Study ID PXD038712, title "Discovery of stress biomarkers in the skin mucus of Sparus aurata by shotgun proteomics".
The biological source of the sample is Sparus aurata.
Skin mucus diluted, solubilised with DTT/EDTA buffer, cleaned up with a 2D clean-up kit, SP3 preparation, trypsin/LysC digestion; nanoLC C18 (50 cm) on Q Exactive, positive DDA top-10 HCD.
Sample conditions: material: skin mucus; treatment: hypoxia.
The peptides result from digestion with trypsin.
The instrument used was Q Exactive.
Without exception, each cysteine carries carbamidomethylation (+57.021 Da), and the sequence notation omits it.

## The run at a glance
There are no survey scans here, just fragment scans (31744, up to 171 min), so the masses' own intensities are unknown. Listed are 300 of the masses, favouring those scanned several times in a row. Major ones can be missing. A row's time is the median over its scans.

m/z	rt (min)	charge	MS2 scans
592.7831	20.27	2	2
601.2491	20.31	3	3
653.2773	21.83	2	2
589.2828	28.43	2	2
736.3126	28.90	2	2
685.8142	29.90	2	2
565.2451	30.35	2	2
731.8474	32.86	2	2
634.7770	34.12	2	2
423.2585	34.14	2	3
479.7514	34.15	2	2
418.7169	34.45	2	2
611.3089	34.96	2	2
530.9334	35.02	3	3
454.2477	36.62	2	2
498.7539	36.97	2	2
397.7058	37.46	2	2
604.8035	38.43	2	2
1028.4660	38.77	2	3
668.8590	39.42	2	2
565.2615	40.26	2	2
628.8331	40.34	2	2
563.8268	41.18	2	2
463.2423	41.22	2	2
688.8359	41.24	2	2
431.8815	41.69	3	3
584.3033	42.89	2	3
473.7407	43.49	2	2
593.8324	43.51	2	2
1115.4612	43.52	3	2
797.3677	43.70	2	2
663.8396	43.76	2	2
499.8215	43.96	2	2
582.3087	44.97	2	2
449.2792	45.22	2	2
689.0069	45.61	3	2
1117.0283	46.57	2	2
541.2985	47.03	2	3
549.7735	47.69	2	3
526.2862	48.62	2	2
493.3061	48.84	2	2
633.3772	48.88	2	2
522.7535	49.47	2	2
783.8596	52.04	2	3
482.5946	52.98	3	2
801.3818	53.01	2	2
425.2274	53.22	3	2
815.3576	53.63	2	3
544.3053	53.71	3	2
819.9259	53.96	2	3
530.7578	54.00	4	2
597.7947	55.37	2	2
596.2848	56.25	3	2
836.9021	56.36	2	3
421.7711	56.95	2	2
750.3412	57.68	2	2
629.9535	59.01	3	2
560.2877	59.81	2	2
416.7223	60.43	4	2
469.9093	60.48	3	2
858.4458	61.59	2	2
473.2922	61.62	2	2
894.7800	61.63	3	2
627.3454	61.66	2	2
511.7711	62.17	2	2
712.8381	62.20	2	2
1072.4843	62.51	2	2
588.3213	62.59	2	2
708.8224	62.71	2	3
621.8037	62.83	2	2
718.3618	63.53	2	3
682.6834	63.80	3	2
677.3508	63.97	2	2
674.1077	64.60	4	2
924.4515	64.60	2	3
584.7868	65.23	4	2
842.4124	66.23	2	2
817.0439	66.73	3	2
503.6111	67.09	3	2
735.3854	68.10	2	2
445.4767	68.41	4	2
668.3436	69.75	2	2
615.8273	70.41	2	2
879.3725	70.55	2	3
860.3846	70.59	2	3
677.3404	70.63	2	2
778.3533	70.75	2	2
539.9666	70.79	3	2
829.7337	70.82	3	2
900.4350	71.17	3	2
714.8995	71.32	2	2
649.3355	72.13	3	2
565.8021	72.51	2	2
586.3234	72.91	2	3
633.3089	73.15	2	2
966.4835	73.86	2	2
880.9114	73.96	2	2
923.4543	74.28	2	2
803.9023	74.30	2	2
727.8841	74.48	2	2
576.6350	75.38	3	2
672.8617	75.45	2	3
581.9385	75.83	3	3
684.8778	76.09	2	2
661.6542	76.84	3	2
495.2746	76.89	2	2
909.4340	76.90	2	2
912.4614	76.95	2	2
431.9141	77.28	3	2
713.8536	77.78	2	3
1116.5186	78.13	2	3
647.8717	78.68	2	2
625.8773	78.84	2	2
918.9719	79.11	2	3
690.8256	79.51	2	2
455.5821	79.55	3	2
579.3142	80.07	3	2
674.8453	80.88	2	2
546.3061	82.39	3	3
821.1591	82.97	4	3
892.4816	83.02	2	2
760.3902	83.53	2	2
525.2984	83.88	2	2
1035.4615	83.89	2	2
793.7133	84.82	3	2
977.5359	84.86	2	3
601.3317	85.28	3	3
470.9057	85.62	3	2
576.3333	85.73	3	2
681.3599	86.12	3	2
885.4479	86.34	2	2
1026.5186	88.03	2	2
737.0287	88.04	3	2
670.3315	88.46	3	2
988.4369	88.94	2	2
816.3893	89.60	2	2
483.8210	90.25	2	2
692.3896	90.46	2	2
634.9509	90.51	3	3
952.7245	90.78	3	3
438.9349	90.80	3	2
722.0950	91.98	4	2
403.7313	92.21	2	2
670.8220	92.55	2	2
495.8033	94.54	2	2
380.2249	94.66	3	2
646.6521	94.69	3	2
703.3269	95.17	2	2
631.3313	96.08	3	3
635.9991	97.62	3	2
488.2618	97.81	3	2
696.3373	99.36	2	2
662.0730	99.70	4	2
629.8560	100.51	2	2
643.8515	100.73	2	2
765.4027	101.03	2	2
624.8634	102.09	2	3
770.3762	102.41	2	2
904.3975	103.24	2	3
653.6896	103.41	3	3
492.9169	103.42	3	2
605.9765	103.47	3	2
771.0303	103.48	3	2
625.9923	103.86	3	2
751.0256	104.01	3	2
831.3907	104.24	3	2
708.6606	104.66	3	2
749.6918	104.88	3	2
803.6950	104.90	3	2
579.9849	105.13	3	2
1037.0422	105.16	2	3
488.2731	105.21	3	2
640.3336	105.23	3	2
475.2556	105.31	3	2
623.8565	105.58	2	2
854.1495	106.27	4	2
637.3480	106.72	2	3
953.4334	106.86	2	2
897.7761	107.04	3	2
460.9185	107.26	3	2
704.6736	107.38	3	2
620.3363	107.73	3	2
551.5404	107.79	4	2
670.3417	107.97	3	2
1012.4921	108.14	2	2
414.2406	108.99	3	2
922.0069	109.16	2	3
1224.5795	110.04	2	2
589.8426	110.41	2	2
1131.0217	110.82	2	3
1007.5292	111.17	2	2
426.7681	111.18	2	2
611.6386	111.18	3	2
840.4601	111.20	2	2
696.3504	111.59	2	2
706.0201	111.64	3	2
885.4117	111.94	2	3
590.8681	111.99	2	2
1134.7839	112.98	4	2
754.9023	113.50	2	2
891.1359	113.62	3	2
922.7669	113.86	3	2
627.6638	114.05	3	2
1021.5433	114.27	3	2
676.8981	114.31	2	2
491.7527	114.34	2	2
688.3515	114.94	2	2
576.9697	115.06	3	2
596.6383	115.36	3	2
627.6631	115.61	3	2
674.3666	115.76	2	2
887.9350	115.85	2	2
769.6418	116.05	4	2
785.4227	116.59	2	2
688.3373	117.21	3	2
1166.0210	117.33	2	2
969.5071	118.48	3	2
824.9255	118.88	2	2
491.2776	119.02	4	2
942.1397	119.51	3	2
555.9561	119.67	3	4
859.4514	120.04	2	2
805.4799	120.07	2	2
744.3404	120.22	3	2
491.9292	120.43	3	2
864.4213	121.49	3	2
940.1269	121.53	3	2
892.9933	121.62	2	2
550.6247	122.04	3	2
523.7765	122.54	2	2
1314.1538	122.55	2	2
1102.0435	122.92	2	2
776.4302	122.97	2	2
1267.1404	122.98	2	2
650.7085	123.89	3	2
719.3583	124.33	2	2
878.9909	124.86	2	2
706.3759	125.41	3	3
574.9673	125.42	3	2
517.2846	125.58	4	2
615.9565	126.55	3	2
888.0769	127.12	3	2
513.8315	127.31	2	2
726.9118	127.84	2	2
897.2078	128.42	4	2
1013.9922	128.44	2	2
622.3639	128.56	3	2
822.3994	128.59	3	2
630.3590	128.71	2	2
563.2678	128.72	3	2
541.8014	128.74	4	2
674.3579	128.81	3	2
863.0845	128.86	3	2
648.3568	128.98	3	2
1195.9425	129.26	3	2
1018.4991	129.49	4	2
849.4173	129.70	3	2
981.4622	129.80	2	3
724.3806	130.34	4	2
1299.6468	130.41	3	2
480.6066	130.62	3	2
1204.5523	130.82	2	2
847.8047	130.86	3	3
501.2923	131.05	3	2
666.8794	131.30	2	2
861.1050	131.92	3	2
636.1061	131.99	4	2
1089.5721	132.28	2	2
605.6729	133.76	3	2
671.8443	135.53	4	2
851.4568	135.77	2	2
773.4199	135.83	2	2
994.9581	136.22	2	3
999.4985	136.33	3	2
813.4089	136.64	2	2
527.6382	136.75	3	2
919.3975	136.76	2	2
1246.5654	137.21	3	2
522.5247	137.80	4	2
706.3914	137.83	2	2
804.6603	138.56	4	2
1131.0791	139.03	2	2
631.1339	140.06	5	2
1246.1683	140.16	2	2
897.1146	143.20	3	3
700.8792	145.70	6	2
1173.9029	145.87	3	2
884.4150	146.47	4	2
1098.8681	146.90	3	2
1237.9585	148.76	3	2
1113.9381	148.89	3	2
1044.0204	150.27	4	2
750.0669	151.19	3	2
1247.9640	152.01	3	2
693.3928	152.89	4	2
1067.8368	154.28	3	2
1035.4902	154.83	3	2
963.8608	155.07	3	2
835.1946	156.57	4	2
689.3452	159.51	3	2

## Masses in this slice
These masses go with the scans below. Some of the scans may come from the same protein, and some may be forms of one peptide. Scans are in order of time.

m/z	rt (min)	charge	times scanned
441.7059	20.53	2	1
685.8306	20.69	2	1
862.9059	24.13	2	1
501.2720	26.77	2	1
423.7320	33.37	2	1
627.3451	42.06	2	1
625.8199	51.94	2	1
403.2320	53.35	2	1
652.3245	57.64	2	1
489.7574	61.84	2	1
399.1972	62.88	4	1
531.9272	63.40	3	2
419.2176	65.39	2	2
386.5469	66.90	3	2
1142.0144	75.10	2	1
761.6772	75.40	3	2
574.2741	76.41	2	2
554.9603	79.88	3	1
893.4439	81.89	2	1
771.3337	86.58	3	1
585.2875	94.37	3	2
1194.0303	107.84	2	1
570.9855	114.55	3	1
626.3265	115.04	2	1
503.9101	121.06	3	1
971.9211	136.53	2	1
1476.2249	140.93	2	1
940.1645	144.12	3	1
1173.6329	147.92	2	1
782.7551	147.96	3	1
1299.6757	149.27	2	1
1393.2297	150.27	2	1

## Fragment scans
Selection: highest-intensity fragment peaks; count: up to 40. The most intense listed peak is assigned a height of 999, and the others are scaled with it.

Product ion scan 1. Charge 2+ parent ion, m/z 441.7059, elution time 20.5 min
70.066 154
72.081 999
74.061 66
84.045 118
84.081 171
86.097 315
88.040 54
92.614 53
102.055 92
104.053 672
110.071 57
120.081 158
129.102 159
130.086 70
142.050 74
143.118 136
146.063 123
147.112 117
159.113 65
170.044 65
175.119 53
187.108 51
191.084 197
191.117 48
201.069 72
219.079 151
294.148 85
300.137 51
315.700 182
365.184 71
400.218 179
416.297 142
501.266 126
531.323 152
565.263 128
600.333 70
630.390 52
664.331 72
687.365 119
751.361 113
Shortlist:
1. MSVAEAM[Oxidation]K [99%]
Interpreted peaks: 147.112: y1; 294.148: y2; 365.184: y3; 565.263: y5; 664.331: y6; 751.361: y7; 219.079: b2; 129.102: y1-H2O; 130.086: y1-NH3; 501.266: y5-CH4SO; 600.333: y6-CH4SO; 687.365: y7-CH4SO; 201.069: b2-H2O; 300.137: b3-H2O; 191.084: a2; 159.113: internal-SV-CO; 187.108: internal-SV; 72.081: immonium V; 84.045: immonium E-H2O; 84.081: immonium K-NH3; 102.055: immonium E; 104.053: immonium M

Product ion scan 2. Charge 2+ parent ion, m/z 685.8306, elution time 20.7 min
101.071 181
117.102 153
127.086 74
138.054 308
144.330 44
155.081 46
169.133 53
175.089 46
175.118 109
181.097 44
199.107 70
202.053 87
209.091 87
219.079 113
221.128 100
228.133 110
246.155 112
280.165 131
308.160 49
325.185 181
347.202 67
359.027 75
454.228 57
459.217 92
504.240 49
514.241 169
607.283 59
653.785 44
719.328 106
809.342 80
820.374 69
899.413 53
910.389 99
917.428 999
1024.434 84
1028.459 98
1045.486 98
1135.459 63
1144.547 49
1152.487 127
Shortlist:
1. EPVQPTSQEEAR [99%]
Interpreted peaks: 175.118: y1; 246.155: y2; 504.240: y4; 719.328: y6; 820.374: y7; 917.428: y8; 459.217: y8++; 1045.486: y9; 1144.547: y10; 454.228: b4; 899.413: y8-H2O; 1028.459: y9-NH3; 514.241: y9-H2O++; 209.091: b2-H2O; 308.160: b3-H2O; 199.107: a2; 228.133: internal-VQ; 325.185: internal-PVQ; 101.071: immonium Q
Apparently also in the isolation window: AM[Oxidation]QNTSDMETAR, charge 2, m/z 685.79; its peaks: 219.079: b2; 347.202: y3; 607.283: y5; 809.342: y7; 910.389: y8; 1024.434: y9; 1152.487: y10

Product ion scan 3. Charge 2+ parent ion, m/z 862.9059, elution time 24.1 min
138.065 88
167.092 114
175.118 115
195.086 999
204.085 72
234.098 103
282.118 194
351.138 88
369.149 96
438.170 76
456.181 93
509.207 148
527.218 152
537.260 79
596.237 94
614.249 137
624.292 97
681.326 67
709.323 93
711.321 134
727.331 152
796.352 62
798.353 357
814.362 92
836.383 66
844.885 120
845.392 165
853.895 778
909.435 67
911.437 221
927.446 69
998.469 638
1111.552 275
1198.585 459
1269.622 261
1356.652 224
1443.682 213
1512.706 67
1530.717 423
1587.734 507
Shortlist:
1. AKHGSSSASLSSSSSTSR with an M+1 precursor [90%]
Interpreted peaks: 175.118: y1; 537.260: y5; 624.292: y6; 711.321: y7; 798.353: y8; 911.437: y9; 998.469: y10; 709.323: b8-NH3; 796.352: b9-NH3; 909.435: b10-NH3; 853.895: prec-NH3++; 282.118: internal-HGS; 369.149: internal-HGSS

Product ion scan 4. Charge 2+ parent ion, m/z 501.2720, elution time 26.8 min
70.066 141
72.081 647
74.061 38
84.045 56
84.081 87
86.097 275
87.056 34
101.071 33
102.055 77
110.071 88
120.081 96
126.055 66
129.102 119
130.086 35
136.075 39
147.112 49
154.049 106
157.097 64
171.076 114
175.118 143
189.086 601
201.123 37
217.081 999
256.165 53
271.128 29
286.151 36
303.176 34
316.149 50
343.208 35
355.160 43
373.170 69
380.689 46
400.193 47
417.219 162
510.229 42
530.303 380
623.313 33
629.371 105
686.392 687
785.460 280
Shortlist:
1. SEVGVINQR [99%]
Interpreted peaks: 175.118: y1; 303.176: y2; 417.219: y3; 530.303: y4; 629.371: y5; 686.392: y6; 785.460: y7; 217.081: b2; 316.149: b3; 373.170: b4; 286.151: y2-NH3; 400.193: y3-NH3; 355.160: b4-H2O; 189.086: a2; 129.102: internal-VG-CO; 157.097: internal-VG; 256.165: internal-VGV; 72.081: immonium V; 84.045: immonium E-H2O; 86.097: immonium L/I; 87.056: immonium N; 101.071: immonium Q; 102.055: immonium E

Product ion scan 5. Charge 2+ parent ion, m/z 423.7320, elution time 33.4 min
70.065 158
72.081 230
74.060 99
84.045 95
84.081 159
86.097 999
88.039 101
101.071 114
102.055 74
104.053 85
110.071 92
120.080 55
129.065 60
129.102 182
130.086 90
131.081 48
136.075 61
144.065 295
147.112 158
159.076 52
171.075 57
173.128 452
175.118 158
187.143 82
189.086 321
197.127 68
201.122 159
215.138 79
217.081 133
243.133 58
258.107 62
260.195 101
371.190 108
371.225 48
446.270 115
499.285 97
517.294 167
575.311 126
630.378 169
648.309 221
Shortlist:
1. DTIEQLK [40%]
2. DTLEQLK [40%]
3. SEIQELK [15%]
Interpreted peaks (first sequence): 147.112: y1; 260.195: y2; 517.294: y4; 630.378: y5; 217.081: b2; 129.102: y1-H2O; 130.086: y1-NH3; 371.225: y3-NH3; 499.285: y4-H2O; 88.039: a1; 189.086: a2; 371.190: internal-IEQ; 74.060: immonium T; 84.045: immonium E-H2O; 84.081: immonium K-NH3; 86.097: immonium L/I; 101.071: immonium Q; 102.055: immonium E

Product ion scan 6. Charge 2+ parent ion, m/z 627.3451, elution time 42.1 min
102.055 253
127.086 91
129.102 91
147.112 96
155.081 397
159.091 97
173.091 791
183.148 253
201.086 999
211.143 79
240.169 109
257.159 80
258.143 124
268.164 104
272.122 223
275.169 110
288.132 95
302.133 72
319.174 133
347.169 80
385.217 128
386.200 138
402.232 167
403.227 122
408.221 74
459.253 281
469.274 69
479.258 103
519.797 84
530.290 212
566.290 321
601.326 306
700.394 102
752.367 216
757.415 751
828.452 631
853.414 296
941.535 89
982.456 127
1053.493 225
Shortlist:
1. GTGPIAGVAAGPTGK [99%]
Interpreted peaks: 147.112: y1; 402.232: y4; 459.253: y5; 530.290: y6; 601.326: y7; 700.394: y8; 757.415: y9; 828.452: y10; 941.535: y11; 519.797: y12++; 129.102: y1-H2O; 408.221: b5-H2O; 479.258: b6-H2O; 268.164: internal-GPI
Apparently also in the isolation window: AEAETWYQQK, charge 2, m/z 627.29; its peaks: 201.086: b2; 272.122: b3; 275.169: y2; 403.227: y3; 566.290: y4; 752.367: y5; 853.414: y6; 982.456: y7; 1053.493: y8

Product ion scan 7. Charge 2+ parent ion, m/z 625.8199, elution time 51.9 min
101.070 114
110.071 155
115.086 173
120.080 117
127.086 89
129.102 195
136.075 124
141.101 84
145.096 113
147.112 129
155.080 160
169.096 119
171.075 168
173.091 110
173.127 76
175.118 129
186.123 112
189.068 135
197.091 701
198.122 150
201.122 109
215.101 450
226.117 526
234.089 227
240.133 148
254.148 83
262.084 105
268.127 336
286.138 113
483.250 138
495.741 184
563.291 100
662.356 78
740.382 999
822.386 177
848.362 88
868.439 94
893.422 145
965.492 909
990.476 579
Shortlist:
1. [Acetyl]-ATAPQPSLHMR [99%]
Interpreted peaks: 175.118: y1; 740.382: y6; 868.439: y7; 965.492: y8; 483.250: y8++; 215.101: b2; 286.138: b3; 197.091: b2-H2O; 268.127: b3-H2O; 141.101: internal-AP-CO; 145.096: internal-TA-CO; 155.080: internal-TA-H2O; 169.096: internal-AP; 173.091: internal-TA; 173.127: internal-SL-CO; 198.122: internal-PQ-CO; 201.122: internal-SL; 226.117: internal-PQ; 101.070: immonium Q; 110.071: immonium H
Apparently also in the isolation window: CTPACVSFGPR, charge 2, m/z 626.28; its peaks: 262.084: b2; 563.291: y5; 662.356: y6; 822.386: y7; 893.422: y8; 990.476: y9

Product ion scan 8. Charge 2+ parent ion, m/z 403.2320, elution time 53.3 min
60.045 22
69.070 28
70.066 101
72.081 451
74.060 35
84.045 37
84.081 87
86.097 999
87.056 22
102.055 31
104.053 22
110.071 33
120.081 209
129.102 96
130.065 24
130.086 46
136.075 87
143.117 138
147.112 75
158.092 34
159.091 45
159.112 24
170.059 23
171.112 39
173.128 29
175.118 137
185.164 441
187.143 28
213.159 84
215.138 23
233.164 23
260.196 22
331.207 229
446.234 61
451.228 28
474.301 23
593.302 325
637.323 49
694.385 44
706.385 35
Shortlist:
1. VIFDGVR [95%]
Interpreted peaks: 175.118: y1; 331.207: y3; 446.234: y4; 593.302: y5; 706.385: y6; 213.159: b2; 158.092: y1-NH3; 185.164: a2; 72.081: immonium V; 86.097: immonium L/I; 120.081: immonium F

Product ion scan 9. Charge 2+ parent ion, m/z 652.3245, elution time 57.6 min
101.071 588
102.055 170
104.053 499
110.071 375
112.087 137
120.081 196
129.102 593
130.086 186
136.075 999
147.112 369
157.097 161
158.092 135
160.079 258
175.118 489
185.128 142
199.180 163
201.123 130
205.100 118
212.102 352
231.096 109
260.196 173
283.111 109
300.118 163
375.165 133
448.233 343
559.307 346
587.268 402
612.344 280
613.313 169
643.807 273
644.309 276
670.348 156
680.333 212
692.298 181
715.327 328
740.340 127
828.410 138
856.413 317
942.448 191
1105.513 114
Shortlist:
1. RNLLDEDLCR [90%]
Interpreted peaks: 175.118: y1; 448.233: y3; 692.298: y5; 612.344: b5; 856.413: b7; 158.092: y1-NH3; 643.807: prec-NH3++; 102.055: immonium E; 112.087: immonium R-NH3; 644.309: prec-NH3++ isotope
Apparently also in the isolation window: MTQNPNYYNLQGMSHR, charge 3, m/z 651.96; its peaks: 587.268: y5; 715.327: y6; 828.410: y7; 942.448: y8; 1105.513: y9

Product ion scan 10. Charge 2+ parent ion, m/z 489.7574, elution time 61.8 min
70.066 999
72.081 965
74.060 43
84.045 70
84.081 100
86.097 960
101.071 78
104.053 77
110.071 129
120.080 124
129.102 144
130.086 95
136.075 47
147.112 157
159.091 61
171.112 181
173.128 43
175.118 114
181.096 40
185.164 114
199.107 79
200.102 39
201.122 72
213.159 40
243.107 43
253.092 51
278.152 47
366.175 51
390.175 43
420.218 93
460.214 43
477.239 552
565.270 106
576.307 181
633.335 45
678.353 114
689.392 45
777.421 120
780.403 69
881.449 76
Shortlist:
1. PTFNQLMK [95%]
Interpreted peaks: 147.112: y1; 278.152: y2; 633.335: y5; 780.403: y6; 881.449: y7; 199.107: b2; 460.214: b4; 129.102: y1-H2O; 130.086: y1-NH3; 181.096: b2-H2O; 171.112: a2; 243.107: internal-NQ; 390.175: internal-FNQ; 70.066: immonium P; 74.060: immonium T; 84.045: immonium Q-NH3; 84.081: immonium K-NH3; 86.097: immonium L/I; 101.071: immonium Q; 104.053: immonium M; 120.080: immonium F

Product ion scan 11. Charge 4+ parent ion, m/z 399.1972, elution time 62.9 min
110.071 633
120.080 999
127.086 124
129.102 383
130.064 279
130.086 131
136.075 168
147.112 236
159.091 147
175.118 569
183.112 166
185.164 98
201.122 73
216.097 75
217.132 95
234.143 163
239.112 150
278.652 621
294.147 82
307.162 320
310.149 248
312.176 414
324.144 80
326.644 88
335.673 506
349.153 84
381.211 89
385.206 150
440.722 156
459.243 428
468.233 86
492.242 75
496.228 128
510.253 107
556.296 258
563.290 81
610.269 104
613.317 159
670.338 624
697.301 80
Shortlist:
1. ATHWNSQVGGPFHR [99%]
Interpreted peaks: 175.118: y1; 312.176: y2; 459.243: y3; 556.296: y4; 278.652: y4++; 613.317: y5; 307.162: y5++; 670.338: y6; 335.673: y6++; 385.206: y7++; 310.149: b3; 496.228: b4; 610.269: b5; 697.301: b6; 349.153: b6++; 440.722: y8-NH3++; 468.233: a4; 216.097: internal-SQ; 239.112: internal-TH; 324.144: internal-HW; 110.071: immonium H; 120.080: immonium F; 159.091: immonium W

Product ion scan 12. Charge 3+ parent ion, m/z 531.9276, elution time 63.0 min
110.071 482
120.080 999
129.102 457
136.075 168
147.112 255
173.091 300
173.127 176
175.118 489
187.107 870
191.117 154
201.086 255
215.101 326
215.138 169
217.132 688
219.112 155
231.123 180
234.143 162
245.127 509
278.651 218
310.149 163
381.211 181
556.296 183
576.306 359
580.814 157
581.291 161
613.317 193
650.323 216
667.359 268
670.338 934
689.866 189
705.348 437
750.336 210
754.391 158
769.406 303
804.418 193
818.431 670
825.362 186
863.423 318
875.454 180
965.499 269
The same neutral mass as scan 11, at another charge and at about the same time. Shared peaks include scan 11's b3, y1, y4, y4++, y5 and y6.
Shortlist:
1. ATHWNSQVGGPFHR [99%]
Interpreted peaks: 175.118: y1; 556.296: y4; 278.651: y4++; 613.317: y5; 670.338: y6; 769.406: y7; 173.091: b2; 310.149: b3; 825.362: b7; 110.071: immonium H; 120.080: immonium F

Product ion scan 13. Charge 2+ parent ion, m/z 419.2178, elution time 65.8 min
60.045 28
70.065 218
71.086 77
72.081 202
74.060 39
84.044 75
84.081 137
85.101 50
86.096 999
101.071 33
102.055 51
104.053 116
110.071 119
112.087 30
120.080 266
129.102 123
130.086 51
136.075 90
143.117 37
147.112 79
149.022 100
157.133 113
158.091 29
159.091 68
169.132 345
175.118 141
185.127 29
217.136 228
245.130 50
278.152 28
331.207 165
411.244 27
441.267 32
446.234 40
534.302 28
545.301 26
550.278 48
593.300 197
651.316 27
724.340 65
Shortlist:
1. LMFDGVR [99%]
Interpreted peaks: 175.118: y1; 331.207: y3; 446.234: y4; 593.300: y5; 724.340: y6; 245.130: b2; 158.091: y1-NH3; 217.136: a2; 72.081: immonium V; 86.096: immonium L/I; 104.053: immonium M; 112.087: immonium R-NH3; 120.080: immonium F

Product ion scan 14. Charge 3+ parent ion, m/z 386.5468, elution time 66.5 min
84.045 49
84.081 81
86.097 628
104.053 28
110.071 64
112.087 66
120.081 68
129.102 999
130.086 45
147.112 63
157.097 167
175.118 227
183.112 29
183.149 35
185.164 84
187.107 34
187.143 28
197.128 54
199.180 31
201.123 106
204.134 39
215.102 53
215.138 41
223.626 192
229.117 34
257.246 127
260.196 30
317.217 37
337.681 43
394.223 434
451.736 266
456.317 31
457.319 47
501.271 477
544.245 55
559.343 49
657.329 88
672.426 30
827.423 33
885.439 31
Shortlist:
1. GVVDILDRDR [99%]
Interpreted peaks: 175.118: y1; 223.626: y3++; 337.681: y5++; 394.223: y6++; 451.736: y7++; 501.271: y8++; 157.097: b2; 544.245: y4-NH3; 657.329: y5-NH3; 885.439: y7-NH3; 129.102: a2; 187.107: internal-VD-CO; 201.123: internal-DI-CO; 215.102: internal-VD; 229.117: internal-DI; 86.097: immonium L/I; 112.087: immonium R-NH3

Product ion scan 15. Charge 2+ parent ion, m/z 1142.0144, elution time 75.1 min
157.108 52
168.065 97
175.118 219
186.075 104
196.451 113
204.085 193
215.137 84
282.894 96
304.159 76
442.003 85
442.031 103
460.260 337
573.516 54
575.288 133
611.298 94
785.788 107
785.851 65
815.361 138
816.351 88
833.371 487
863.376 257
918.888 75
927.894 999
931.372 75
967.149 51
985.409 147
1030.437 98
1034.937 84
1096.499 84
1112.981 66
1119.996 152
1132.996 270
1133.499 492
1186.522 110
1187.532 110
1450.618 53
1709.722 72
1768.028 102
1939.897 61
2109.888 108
Shortlist:
1. LTVDEACYQGVVDEEDRER [99%]
Interpreted peaks: 175.118: y1; 304.159: y2; 460.260: y3; 575.288: y4; 833.371: y6; 863.376: y14++; 927.894: y15++; 985.409: y16++; 1034.937: y17++; 215.137: b2; 157.108: y1-H2O; 815.361: y6-H2O; 816.351: y6-NH3; 931.372: y7-NH3; 1030.437: y8-NH3; 1186.522: y10-NH3; 918.888: y15-H2O++; 611.298: b6-H2O; 1132.996: prec-H2O++; 1133.499: prec-NH3++; 1187.532: y10-NH3 isotope

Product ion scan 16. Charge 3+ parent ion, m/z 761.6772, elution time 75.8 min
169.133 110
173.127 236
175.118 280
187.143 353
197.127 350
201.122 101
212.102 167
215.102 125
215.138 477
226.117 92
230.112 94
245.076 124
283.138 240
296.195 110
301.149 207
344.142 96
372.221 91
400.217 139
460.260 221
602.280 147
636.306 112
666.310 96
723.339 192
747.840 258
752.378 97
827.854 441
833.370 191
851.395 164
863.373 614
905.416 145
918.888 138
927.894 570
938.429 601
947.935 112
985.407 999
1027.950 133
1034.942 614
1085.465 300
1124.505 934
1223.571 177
The same neutral mass as scan 15, at another charge. Recurring here: that scan's b2, y1, y3, y6, y14++, y15++, y16++ and y17++.
Shortlist:
1. LTVDEACYQGVVDEEDRER [99%]
Interpreted peaks: 175.118: y1; 460.260: y3; 833.370: y6; 602.280: y10++; 666.310: y11++; 747.840: y12++; 827.854: y13++; 863.373: y14++; 927.894: y15++; 985.407: y16++; 1034.942: y17++; 1085.465: y18++; 215.138: b2; 918.888: y15-H2O++; 197.127: b2-H2O; 296.195: b3-H2O; 187.143: a2; 173.127: internal-TV-CO; 201.122: internal-TV; 215.102: internal-VD; 245.076: internal-DE; 344.142: internal-VDE

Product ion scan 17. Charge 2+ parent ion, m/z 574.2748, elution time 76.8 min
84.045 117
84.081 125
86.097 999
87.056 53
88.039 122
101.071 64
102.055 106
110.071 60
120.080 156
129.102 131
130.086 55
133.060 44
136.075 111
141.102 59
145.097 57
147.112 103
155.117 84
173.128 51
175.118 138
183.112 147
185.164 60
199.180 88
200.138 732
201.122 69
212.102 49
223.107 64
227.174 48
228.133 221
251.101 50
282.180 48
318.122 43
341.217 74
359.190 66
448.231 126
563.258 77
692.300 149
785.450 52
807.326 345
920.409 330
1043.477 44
Relative to scan 9, the neutral mass is about 156.10 Da lighter. Recurring here: that scan's y1, y3 and y5.
Shortlist:
1. NLLDEDLCR [99%]
Interpreted peaks: 175.118: y1; 448.231: y3; 563.258: y4; 692.300: y5; 807.326: y6; 920.409: y7; 228.133: b2; 341.217: b3; 318.122: y2-NH3; 87.056: a1; 200.138: a2; 199.180: internal-LL-CO; 227.174: internal-LL; 84.045: immonium E-H2O; 86.097: immonium L/I; 88.039: immonium D; 102.055: immonium E

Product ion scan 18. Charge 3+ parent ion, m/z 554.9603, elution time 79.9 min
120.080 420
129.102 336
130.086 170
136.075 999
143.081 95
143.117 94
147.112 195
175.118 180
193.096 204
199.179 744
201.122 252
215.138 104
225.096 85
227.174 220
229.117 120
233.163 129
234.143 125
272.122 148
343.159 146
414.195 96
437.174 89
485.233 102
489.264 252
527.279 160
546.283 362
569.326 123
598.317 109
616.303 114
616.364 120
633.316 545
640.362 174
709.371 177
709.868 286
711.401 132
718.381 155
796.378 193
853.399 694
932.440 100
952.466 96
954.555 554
Shortlist:
1. LLAAEAAAVGYSGPGTSK [99%]
Interpreted peaks: 147.112: y1; 234.143: y2; 489.264: y5; 546.283: y6; 633.316: y7; 796.378: y8; 853.399: y9; 952.466: y10; 227.174: b2; 569.326: b6; 640.362: b7; 711.401: b8; 129.102: y1-H2O; 130.086: y1-NH3; 199.179: a2; 143.081: internal-AA; 272.122: internal-AAE; 343.159: internal-AAEA; 136.075: immonium Y

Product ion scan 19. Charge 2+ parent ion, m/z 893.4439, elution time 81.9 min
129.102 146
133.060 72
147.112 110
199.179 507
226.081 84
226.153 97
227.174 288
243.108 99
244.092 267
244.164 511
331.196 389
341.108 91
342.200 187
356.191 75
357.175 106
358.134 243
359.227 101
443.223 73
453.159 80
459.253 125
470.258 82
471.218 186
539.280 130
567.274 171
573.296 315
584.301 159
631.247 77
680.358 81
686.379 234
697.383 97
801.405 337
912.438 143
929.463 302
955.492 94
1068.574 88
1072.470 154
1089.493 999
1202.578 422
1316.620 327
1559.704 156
Shortlist:
1. LLDQNLCQDLNQSPK [99%]
Interpreted peaks: 147.112: y1; 244.164: y2; 331.196: y3; 459.253: y4; 573.296: y5; 686.379: y6; 801.405: y7; 929.463: y8; 1089.493: y9; 1202.578: y10; 1316.620: y11; 1559.704: y13; 227.174: b2; 342.200: b3; 470.258: b4; 584.301: b5; 697.383: b6; 129.102: y1-H2O; 226.153: y2-H2O; 912.438: y8-NH3; 1072.470: y9-NH3; 567.274: b5-NH3; 680.358: b6-NH3; 199.179: a2; 243.108: internal-QN; 244.092: internal-DQ; 356.191: internal-QNL; 357.175: internal-LDQ; 358.134: internal-DQN; 443.223: internal-LNQS; 471.218: internal-LDQN

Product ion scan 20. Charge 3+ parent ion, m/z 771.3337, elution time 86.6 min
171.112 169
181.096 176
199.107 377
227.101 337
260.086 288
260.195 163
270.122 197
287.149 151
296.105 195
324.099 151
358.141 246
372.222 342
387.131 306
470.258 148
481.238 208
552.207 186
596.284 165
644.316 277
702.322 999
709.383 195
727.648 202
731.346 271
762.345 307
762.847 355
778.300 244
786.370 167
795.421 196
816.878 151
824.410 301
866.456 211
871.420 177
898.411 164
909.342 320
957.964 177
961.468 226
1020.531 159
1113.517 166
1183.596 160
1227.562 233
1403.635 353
Shortlist:
1. MPECYLDPDTEHDASYGALK [90%]
Interpreted peaks: 260.195: y2; 709.383: y7; 824.410: y8; 961.468: y9; 481.238: y9++; 596.284: y11++; 1403.635: y13; 702.322: y13++; 727.648: y19+++; 358.141: b3; 909.342: b7; 387.131: internal-PEC; 552.207: internal-CYLD; 778.300: internal-PECYLD

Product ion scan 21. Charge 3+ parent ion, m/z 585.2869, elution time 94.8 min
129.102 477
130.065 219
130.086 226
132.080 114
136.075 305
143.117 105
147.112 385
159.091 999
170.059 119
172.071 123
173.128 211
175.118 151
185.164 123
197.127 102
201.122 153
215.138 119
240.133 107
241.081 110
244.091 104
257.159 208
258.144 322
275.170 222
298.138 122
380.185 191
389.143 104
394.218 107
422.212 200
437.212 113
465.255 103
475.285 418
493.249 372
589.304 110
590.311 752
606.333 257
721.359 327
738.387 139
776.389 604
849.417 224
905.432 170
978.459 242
Shortlist:
1. GNLHALDQEWDSLQK [99%]
Interpreted peaks: 147.112: y1; 275.170: y2; 475.285: y4; 590.311: y5; 776.389: y6; 905.432: y7; 172.071: b2; 422.212: b4; 493.249: b5; 606.333: b6; 721.359: b7; 849.417: b8; 978.459: b9; 129.102: y1-H2O; 130.086: y1-NH3; 258.144: y2-NH3; 380.185: y6-NH3++; 589.304: b6-NH3; 257.159: a3; 394.218: a4; 465.255: a5; 173.128: internal-SL-CO; 201.122: internal-SL; 244.091: internal-DQ; 389.143: internal-WDS; 437.212: internal-HALD; 159.091: immonium W

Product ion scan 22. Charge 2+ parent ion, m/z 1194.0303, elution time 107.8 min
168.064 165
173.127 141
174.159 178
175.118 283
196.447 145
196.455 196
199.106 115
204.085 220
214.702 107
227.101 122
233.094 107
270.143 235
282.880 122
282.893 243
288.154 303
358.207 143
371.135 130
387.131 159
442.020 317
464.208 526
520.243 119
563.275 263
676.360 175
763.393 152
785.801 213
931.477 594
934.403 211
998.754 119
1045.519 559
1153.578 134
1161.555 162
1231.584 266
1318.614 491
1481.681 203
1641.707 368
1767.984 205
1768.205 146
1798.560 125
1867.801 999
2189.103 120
Shortlist:
1. SLSMTPECYSADNPASLVSSDR [99%]
Interpreted peaks: 175.118: y1; 464.208: y4; 563.275: y5; 676.360: y6; 763.393: y7; 931.477: y9; 1045.519: y10; 1231.584: y12; 1318.614: y13; 1481.681: y14; 1641.707: y15; 1867.801: y17; 934.403: y17++; 288.154: b3; 520.243: b5; 270.143: b3-H2O; 173.127: a2; 199.106: internal-TP; 227.101: internal-PE; 233.094: internal-MT; 387.131: internal-PEC

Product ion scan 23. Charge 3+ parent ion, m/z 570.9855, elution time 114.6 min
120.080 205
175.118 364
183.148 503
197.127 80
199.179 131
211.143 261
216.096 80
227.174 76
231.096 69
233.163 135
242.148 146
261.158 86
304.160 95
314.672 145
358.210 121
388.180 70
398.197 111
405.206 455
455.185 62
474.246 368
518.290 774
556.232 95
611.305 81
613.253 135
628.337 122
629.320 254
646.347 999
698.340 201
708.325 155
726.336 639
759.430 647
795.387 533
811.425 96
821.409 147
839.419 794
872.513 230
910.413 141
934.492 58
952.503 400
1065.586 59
Shortlist:
1. TESHTGLILLQITER [99%]
Interpreted peaks: 175.118: y1; 304.160: y2; 405.206: y3; 518.290: y4; 646.347: y5; 759.430: y6; 872.513: y7; 231.096: b2; 455.185: b4; 556.232: b5; 613.253: b6; 726.336: b7; 839.419: b8; 952.503: b9; 1065.586: b10; 388.180: y3-NH3; 628.337: y5-H2O; 629.320: y5-NH3; 314.672: y5-H2O++; 708.325: b7-H2O; 821.409: b8-H2O; 934.492: b9-H2O; 698.340: a7; 811.425: a8; 199.179: internal-LI-CO; 227.174: internal-LI; 242.148: internal-LQ

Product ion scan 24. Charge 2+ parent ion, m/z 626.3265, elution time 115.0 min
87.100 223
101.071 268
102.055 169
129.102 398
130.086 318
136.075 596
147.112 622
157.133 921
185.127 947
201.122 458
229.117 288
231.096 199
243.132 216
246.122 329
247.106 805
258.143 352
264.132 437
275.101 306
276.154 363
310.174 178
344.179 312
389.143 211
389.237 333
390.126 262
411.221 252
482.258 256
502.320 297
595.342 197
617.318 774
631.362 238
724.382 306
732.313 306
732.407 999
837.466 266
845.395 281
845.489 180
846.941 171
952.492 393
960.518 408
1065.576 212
Shortlist:
1. QYDITELLEK [99%]
Interpreted peaks: 147.112: y1; 276.154: y2; 389.237: y3; 502.320: y4; 631.362: y5; 732.407: y6; 845.489: y7; 960.518: y8; 129.102: y1-H2O; 130.086: y1-NH3; 258.143: y2-H2O; 275.101: b2-NH3; 389.143: b3-H2O; 390.126: b3-NH3; 732.313: b6-H2O; 845.395: b7-H2O; 101.071: a1; 264.132: a2; 617.318: prec-H2O++; 201.122: internal-DI-CO; 229.117: internal-DI; 231.096: internal-TE; 243.132: internal-EL; 344.179: internal-ITE; 102.055: immonium E; 136.075: immonium Y
Apparently also in the isolation window: LALDIEIATYK, charge 2, m/z 625.36; its peaks: 185.127: b2; 310.174: y2; 411.221: y3; 482.258: y4; 595.342: y5; 724.382: y6; 837.466: y7; 952.492: y8; 1065.576: y9

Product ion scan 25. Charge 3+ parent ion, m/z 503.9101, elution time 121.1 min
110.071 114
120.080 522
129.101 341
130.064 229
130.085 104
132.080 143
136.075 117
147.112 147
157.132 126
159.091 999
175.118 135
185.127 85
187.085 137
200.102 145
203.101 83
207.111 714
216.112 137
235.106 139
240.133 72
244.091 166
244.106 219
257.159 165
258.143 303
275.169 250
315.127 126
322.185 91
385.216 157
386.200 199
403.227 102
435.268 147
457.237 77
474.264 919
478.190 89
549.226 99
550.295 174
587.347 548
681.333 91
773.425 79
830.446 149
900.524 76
Shortlist:
1. SFQDAMGWIAQQK [99%]
Interpreted peaks: 147.112: y1; 275.169: y2; 403.227: y3; 474.264: y4; 587.347: y5; 773.425: y6; 830.446: y7; 235.106: b2; 478.190: b4; 549.226: b5; 129.101: y1-H2O; 130.085: y1-NH3; 257.159: y2-H2O; 258.143: y2-NH3; 385.216: y3-H2O; 386.200: y3-NH3; 457.237: y4-NH3; 207.111: a2; 157.132: internal-IA-CO; 185.127: internal-IA; 200.102: internal-AQ; 216.112: internal-GW-CO; 244.091: internal-QD; 244.106: internal-GW; 315.127: internal-QDA; 120.080: immonium F; 159.091: immonium W

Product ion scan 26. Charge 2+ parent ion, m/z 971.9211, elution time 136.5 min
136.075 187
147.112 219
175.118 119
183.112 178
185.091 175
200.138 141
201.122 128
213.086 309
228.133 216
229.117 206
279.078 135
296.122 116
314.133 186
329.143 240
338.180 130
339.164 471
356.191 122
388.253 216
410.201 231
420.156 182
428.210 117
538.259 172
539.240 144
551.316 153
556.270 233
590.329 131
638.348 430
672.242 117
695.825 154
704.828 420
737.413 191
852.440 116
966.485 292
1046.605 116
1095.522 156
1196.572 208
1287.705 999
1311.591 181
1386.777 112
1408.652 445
Shortlist: no reliable match

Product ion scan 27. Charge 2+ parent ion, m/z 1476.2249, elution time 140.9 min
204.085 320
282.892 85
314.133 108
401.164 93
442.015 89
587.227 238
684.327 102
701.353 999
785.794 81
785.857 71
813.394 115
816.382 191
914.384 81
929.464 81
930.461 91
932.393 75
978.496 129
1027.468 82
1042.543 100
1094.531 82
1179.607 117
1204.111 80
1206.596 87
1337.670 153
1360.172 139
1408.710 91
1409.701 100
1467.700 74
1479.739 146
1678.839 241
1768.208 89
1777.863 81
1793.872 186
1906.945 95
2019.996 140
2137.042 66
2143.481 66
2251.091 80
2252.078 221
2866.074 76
Shortlist:
1. TMPTDSADLLLDAQAATGHIIDPTNNQK [90%]
Interpreted peaks: 701.353: y6; 816.382: y7; 929.464: y8; 1042.543: y9; 1179.607: y10; 1337.670: y12; 1408.710: y13; 1479.739: y14; 1678.839: y16; 1793.872: y17; 1906.945: y18; 1360.172: y26++; 932.393: b9; 2251.091: b22; 684.327: y6-NH3; 914.384: b9-H2O; 1027.468: b10-H2O; 1467.700: prec-NH3++; 314.133: internal-PTD; 401.164: internal-PTDS; 587.227: internal-PTDSAD; 930.461: y8 isotope; 1409.701: y13 isotope

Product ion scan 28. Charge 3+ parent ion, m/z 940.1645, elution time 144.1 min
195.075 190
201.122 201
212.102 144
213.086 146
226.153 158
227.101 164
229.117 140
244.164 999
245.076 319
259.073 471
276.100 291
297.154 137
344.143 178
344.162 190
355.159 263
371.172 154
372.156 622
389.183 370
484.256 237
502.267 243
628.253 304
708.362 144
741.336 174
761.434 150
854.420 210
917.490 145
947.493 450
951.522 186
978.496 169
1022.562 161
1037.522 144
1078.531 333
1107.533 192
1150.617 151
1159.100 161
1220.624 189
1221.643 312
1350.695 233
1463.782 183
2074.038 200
Shortlist:
1. QM[Oxidation]LLPEQSADLLLEAQAATGHIIDPK [90%]
Interpreted peaks: 244.164: y2; 951.522: y9; 1022.562: y10; 1150.617: y11; 1221.643: y12; 1350.695: y13; 1463.782: y14; 1159.100: y22++; 276.100: b2; 389.183: b3; 502.267: b4; 226.153: y2-H2O; 761.434: y7-H2O; 212.102: b2-CH4SO; 259.073: b2-NH3; 371.172: b3-H2O; 372.156: b3-NH3; 484.256: b4-H2O; 201.122: internal-DL-CO; 213.086: internal-DP; 227.101: internal-PE; 229.117: internal-DL; 355.159: internal-PEQ; 628.253: internal-PEQSAD

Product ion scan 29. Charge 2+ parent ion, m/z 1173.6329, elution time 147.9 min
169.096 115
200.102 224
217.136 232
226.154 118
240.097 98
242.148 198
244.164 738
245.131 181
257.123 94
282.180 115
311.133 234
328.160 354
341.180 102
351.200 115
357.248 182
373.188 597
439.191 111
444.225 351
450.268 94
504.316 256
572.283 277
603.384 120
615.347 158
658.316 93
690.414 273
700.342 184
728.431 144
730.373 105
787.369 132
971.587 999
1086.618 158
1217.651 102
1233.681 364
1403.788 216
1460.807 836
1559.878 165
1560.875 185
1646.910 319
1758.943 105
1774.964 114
Shortlist:
1. MLQAQQSVGGIFDPALSVFLPK [99%]
Interpreted peaks: 244.164: y2; 357.248: y3; 504.316: y4; 603.384: y5; 690.414: y6; 971.587: y9; 1086.618: y10; 1233.681: y11; 1403.788: y13; 1460.807: y14; 1559.878: y15; 1646.910: y16; 1774.964: y17; 245.131: b2; 373.188: b3; 444.225: b4; 572.283: b5; 700.342: b6; 787.369: b7; 226.154: y2-H2O; 217.136: a2; 169.096: internal-PA; 200.102: internal-QA; 242.148: internal-LQ; 257.123: internal-QQ; 282.180: internal-PAL; 328.160: internal-QAQ; 615.347: internal-PALSVF; 1560.875: y15 isotope

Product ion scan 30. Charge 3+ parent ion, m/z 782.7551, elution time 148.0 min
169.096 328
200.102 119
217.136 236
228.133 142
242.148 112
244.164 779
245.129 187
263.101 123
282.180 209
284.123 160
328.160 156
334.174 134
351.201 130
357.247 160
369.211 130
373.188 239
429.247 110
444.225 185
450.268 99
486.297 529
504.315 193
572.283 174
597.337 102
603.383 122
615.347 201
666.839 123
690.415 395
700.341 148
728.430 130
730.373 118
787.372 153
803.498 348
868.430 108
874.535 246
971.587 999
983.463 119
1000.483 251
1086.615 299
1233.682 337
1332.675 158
The same neutral mass as scan 29, at another charge and at about the same time. The peaks in common include scan 29's y2, y3, y4, y5, y6, y9, y10 and y11.
Shortlist:
1. MLQAQQSVGGIFDPALSVFLPK [99%]
Interpreted peaks: 244.164: y2; 357.247: y3; 504.315: y4; 603.383: y5; 690.415: y6; 803.498: y7; 874.535: y8; 971.587: y9; 486.297: y9++; 1086.615: y10; 1233.682: y11; 245.129: b2; 373.188: b3; 444.225: b4; 572.283: b5; 700.341: b6; 787.372: b7; 1000.483: b10; 868.430: b8-H2O; 983.463: b10-NH3; 217.136: a2; 169.096: internal-PA; 200.102: internal-QA; 228.133: internal-GGI; 242.148: internal-LQ; 263.101: internal-FD; 282.180: internal-PAL; 284.123: internal-DPA; 328.160: internal-QAQ; 334.174: internal-SVF; 369.211: internal-PALS; 615.347: internal-PALSVF

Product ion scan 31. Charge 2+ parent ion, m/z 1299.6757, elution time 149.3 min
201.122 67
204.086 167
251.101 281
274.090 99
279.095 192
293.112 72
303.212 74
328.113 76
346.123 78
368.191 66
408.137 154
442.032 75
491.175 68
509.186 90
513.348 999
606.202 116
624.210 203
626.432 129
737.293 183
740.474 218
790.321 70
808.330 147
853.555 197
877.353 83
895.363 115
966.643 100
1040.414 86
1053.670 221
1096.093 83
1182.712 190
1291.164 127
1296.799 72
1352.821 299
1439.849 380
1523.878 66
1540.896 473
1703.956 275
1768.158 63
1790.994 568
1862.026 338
Shortlist:
1. DYETDLASYTSGLESLLNIPIKR [90%]
Interpreted peaks: 303.212: y2; 513.348: y4; 626.432: y5; 740.474: y6; 853.555: y7; 966.643: y8; 1053.670: y9; 1182.712: y10; 1352.821: y12; 1439.849: y13; 1540.896: y14; 1703.956: y15; 1790.994: y16; 1862.026: y17; 1096.093: y20++; 279.095: b2; 408.137: b3; 509.186: b4; 624.210: b5; 737.293: b6; 808.330: b7; 895.363: b8; 1523.878: y14-NH3; 491.175: b4-H2O; 606.202: b5-H2O; 790.321: b7-H2O; 877.353: b8-H2O; 1040.414: b9-H2O; 251.101: a2; 201.122: internal-SL; 293.112: internal-YE; 328.113: internal-ETD-H2O; 346.123: internal-ETD

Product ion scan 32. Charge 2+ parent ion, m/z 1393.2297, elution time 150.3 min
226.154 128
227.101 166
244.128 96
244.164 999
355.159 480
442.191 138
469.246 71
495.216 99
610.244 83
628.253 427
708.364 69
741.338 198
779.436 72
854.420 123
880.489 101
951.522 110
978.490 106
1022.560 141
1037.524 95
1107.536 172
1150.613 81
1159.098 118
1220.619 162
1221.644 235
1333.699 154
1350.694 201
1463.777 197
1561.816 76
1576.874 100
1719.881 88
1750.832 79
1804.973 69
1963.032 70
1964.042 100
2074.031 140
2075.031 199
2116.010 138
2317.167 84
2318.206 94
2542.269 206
Compared with scan 28, the neutral mass is about 33.03 Da lighter. The peaks in common include that scan's y2, y9, y10, y11, y12, y13, y14 and y22++. Moved by the same mass: that scan's b4 to 469.246.
Shortlist:
1. [Gln->pyro-Glu]-QMLLPEQSADLLLEAQAATGHIIDPK [99%]
Interpreted peaks: 244.164: y2; 779.436: y7; 880.489: y8; 951.522: y9; 1022.560: y10; 1150.613: y11; 1221.644: y12; 1350.694: y13; 1463.777: y14; 1576.874: y15; 1804.973: y17; 1963.032: y19; 1159.098: y22++; 469.246: b4; 2542.269: b24; 226.154: y2-H2O; 227.101: internal-PE; 244.128: internal-AAT; 355.159: internal-PEQ; 442.191: internal-PEQS; 628.253: internal-PEQSAD; 1964.042: y19 isotope

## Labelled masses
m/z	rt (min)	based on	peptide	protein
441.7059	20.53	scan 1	MSVAEAM[Oxidation]K	Desmoplakin b (A0A671W225)
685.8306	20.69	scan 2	EPVQPTSQEEAR	ripk1l
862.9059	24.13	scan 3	AKHGSSSASLSSSSSTSR with an M+1 precursor	Desmoplakin b (A0A671W225)
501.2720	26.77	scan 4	SEVGVINQR	Desmoplakin b (A0A671W225)
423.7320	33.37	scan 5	DTIEQLK (only a guess)	Desmoplakin b (A0A671W225), if the peptide is right
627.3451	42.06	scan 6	GTGPIAGVAAGPTGK	Desmoplakin b (A0A671W225)
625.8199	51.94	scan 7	[Acetyl]-ATAPQPSLHMR	ripk1l
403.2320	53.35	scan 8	VIFDGVR	Desmoplakin b (A0A671W225)
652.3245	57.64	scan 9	RNLLDEDLCR	Desmoplakin b (A0A671W225)
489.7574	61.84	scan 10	PTFNQLMK	Desmoplakin b (A0A671W225)
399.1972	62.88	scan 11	ATHWNSQVGGPFHR	Desmoplakin b (A0A671W225)
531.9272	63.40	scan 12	ATHWNSQVGGPFHR	Desmoplakin b (A0A671W225)
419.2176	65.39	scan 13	LMFDGVR	Desmoplakin b (A0A671W225)
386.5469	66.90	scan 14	GVVDILDRDR	Desmoplakin b (A0A671W225)
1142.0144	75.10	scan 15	LTVDEACYQGVVDEEDRER	Desmoplakin b (A0A671W225)
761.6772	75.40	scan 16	LTVDEACYQGVVDEEDRER	Desmoplakin b (A0A671W225)
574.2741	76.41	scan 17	NLLDEDLCR	Desmoplakin b (A0A671W225)
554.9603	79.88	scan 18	LLAAEAAAVGYSGPGTSK	Desmoplakin b (A0A671W225)
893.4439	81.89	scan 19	LLDQNLCQDLNQSPK	Desmoplakin b (A0A671W225)
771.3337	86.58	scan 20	MPECYLDPDTEHDASYGALK	Desmoplakin b (A0A671W225)
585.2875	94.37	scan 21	GNLHALDQEWDSLQK	Desmoplakin b (A0A671W225)
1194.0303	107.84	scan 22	SLSMTPECYSADNPASLVSSDR	ripk1l
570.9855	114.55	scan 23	TESHTGLILLQITER	Desmoplakin b (A0A671W225)
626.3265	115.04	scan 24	QYDITELLEK	Desmoplakin b (A0A671W225)
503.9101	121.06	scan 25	SFQDAMGWIAQQK	Desmoplakin b (A0A671W225)
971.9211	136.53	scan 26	no label	-
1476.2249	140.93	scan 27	TMPTDSADLLLDAQAATGHIIDPTNNQK	Desmoplakin b (A0A671W225)
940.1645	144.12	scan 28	QM[Oxidation]LLPEQSADLLLEAQAATGHIIDPK	Desmoplakin b (A0A671W225)
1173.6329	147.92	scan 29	MLQAQQSVGGIFDPALSVFLPK	Desmoplakin b (A0A671W225)
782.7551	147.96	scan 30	MLQAQQSVGGIFDPALSVFLPK	Desmoplakin b (A0A671W225)
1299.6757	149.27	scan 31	DYETDLASYTSGLESLLNIPIKR	Desmoplakin b (A0A671W225)
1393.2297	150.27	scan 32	[Gln->pyro-Glu]-QMLLPEQSADLLLEAQAATGHIIDPK	Desmoplakin b (A0A671W225)

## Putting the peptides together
- Scans 1, 3, 4, 6, 8, 9, 10, 11, 12, 13, 14, 15, 16, 17, 18, 19, 20, 21, 23, 24, 25, 27, 28, 29, 30, 31 and 32: 23 peptides of Desmoplakin b (LOC115591463, A0A671W225). These scans cover residues 209-221, 270-284, 839-847, 930-943, 1055-1077, 1446-1452, 1557-1593, 1886-1900, 2052-2061, 2208-2215, 2233-2247, 2258-2285, 2370-2379, 2408-2422, 2428-2434, 2499-2524, 3356-3375, 3801-3822, 4200-4209, 4238-4255 and 4511-4518 of its 4676 residues. Scan 5 may belong here too.
- Scans 2, 7 and 22: 3 peptides of Receptor (TNFRSF)-interacting serine-threonine kinase 1, like (ripk1l, A0A671Y7F5). These scans cover residues 2-12, 320-341 and 445-456 of its 690 residues.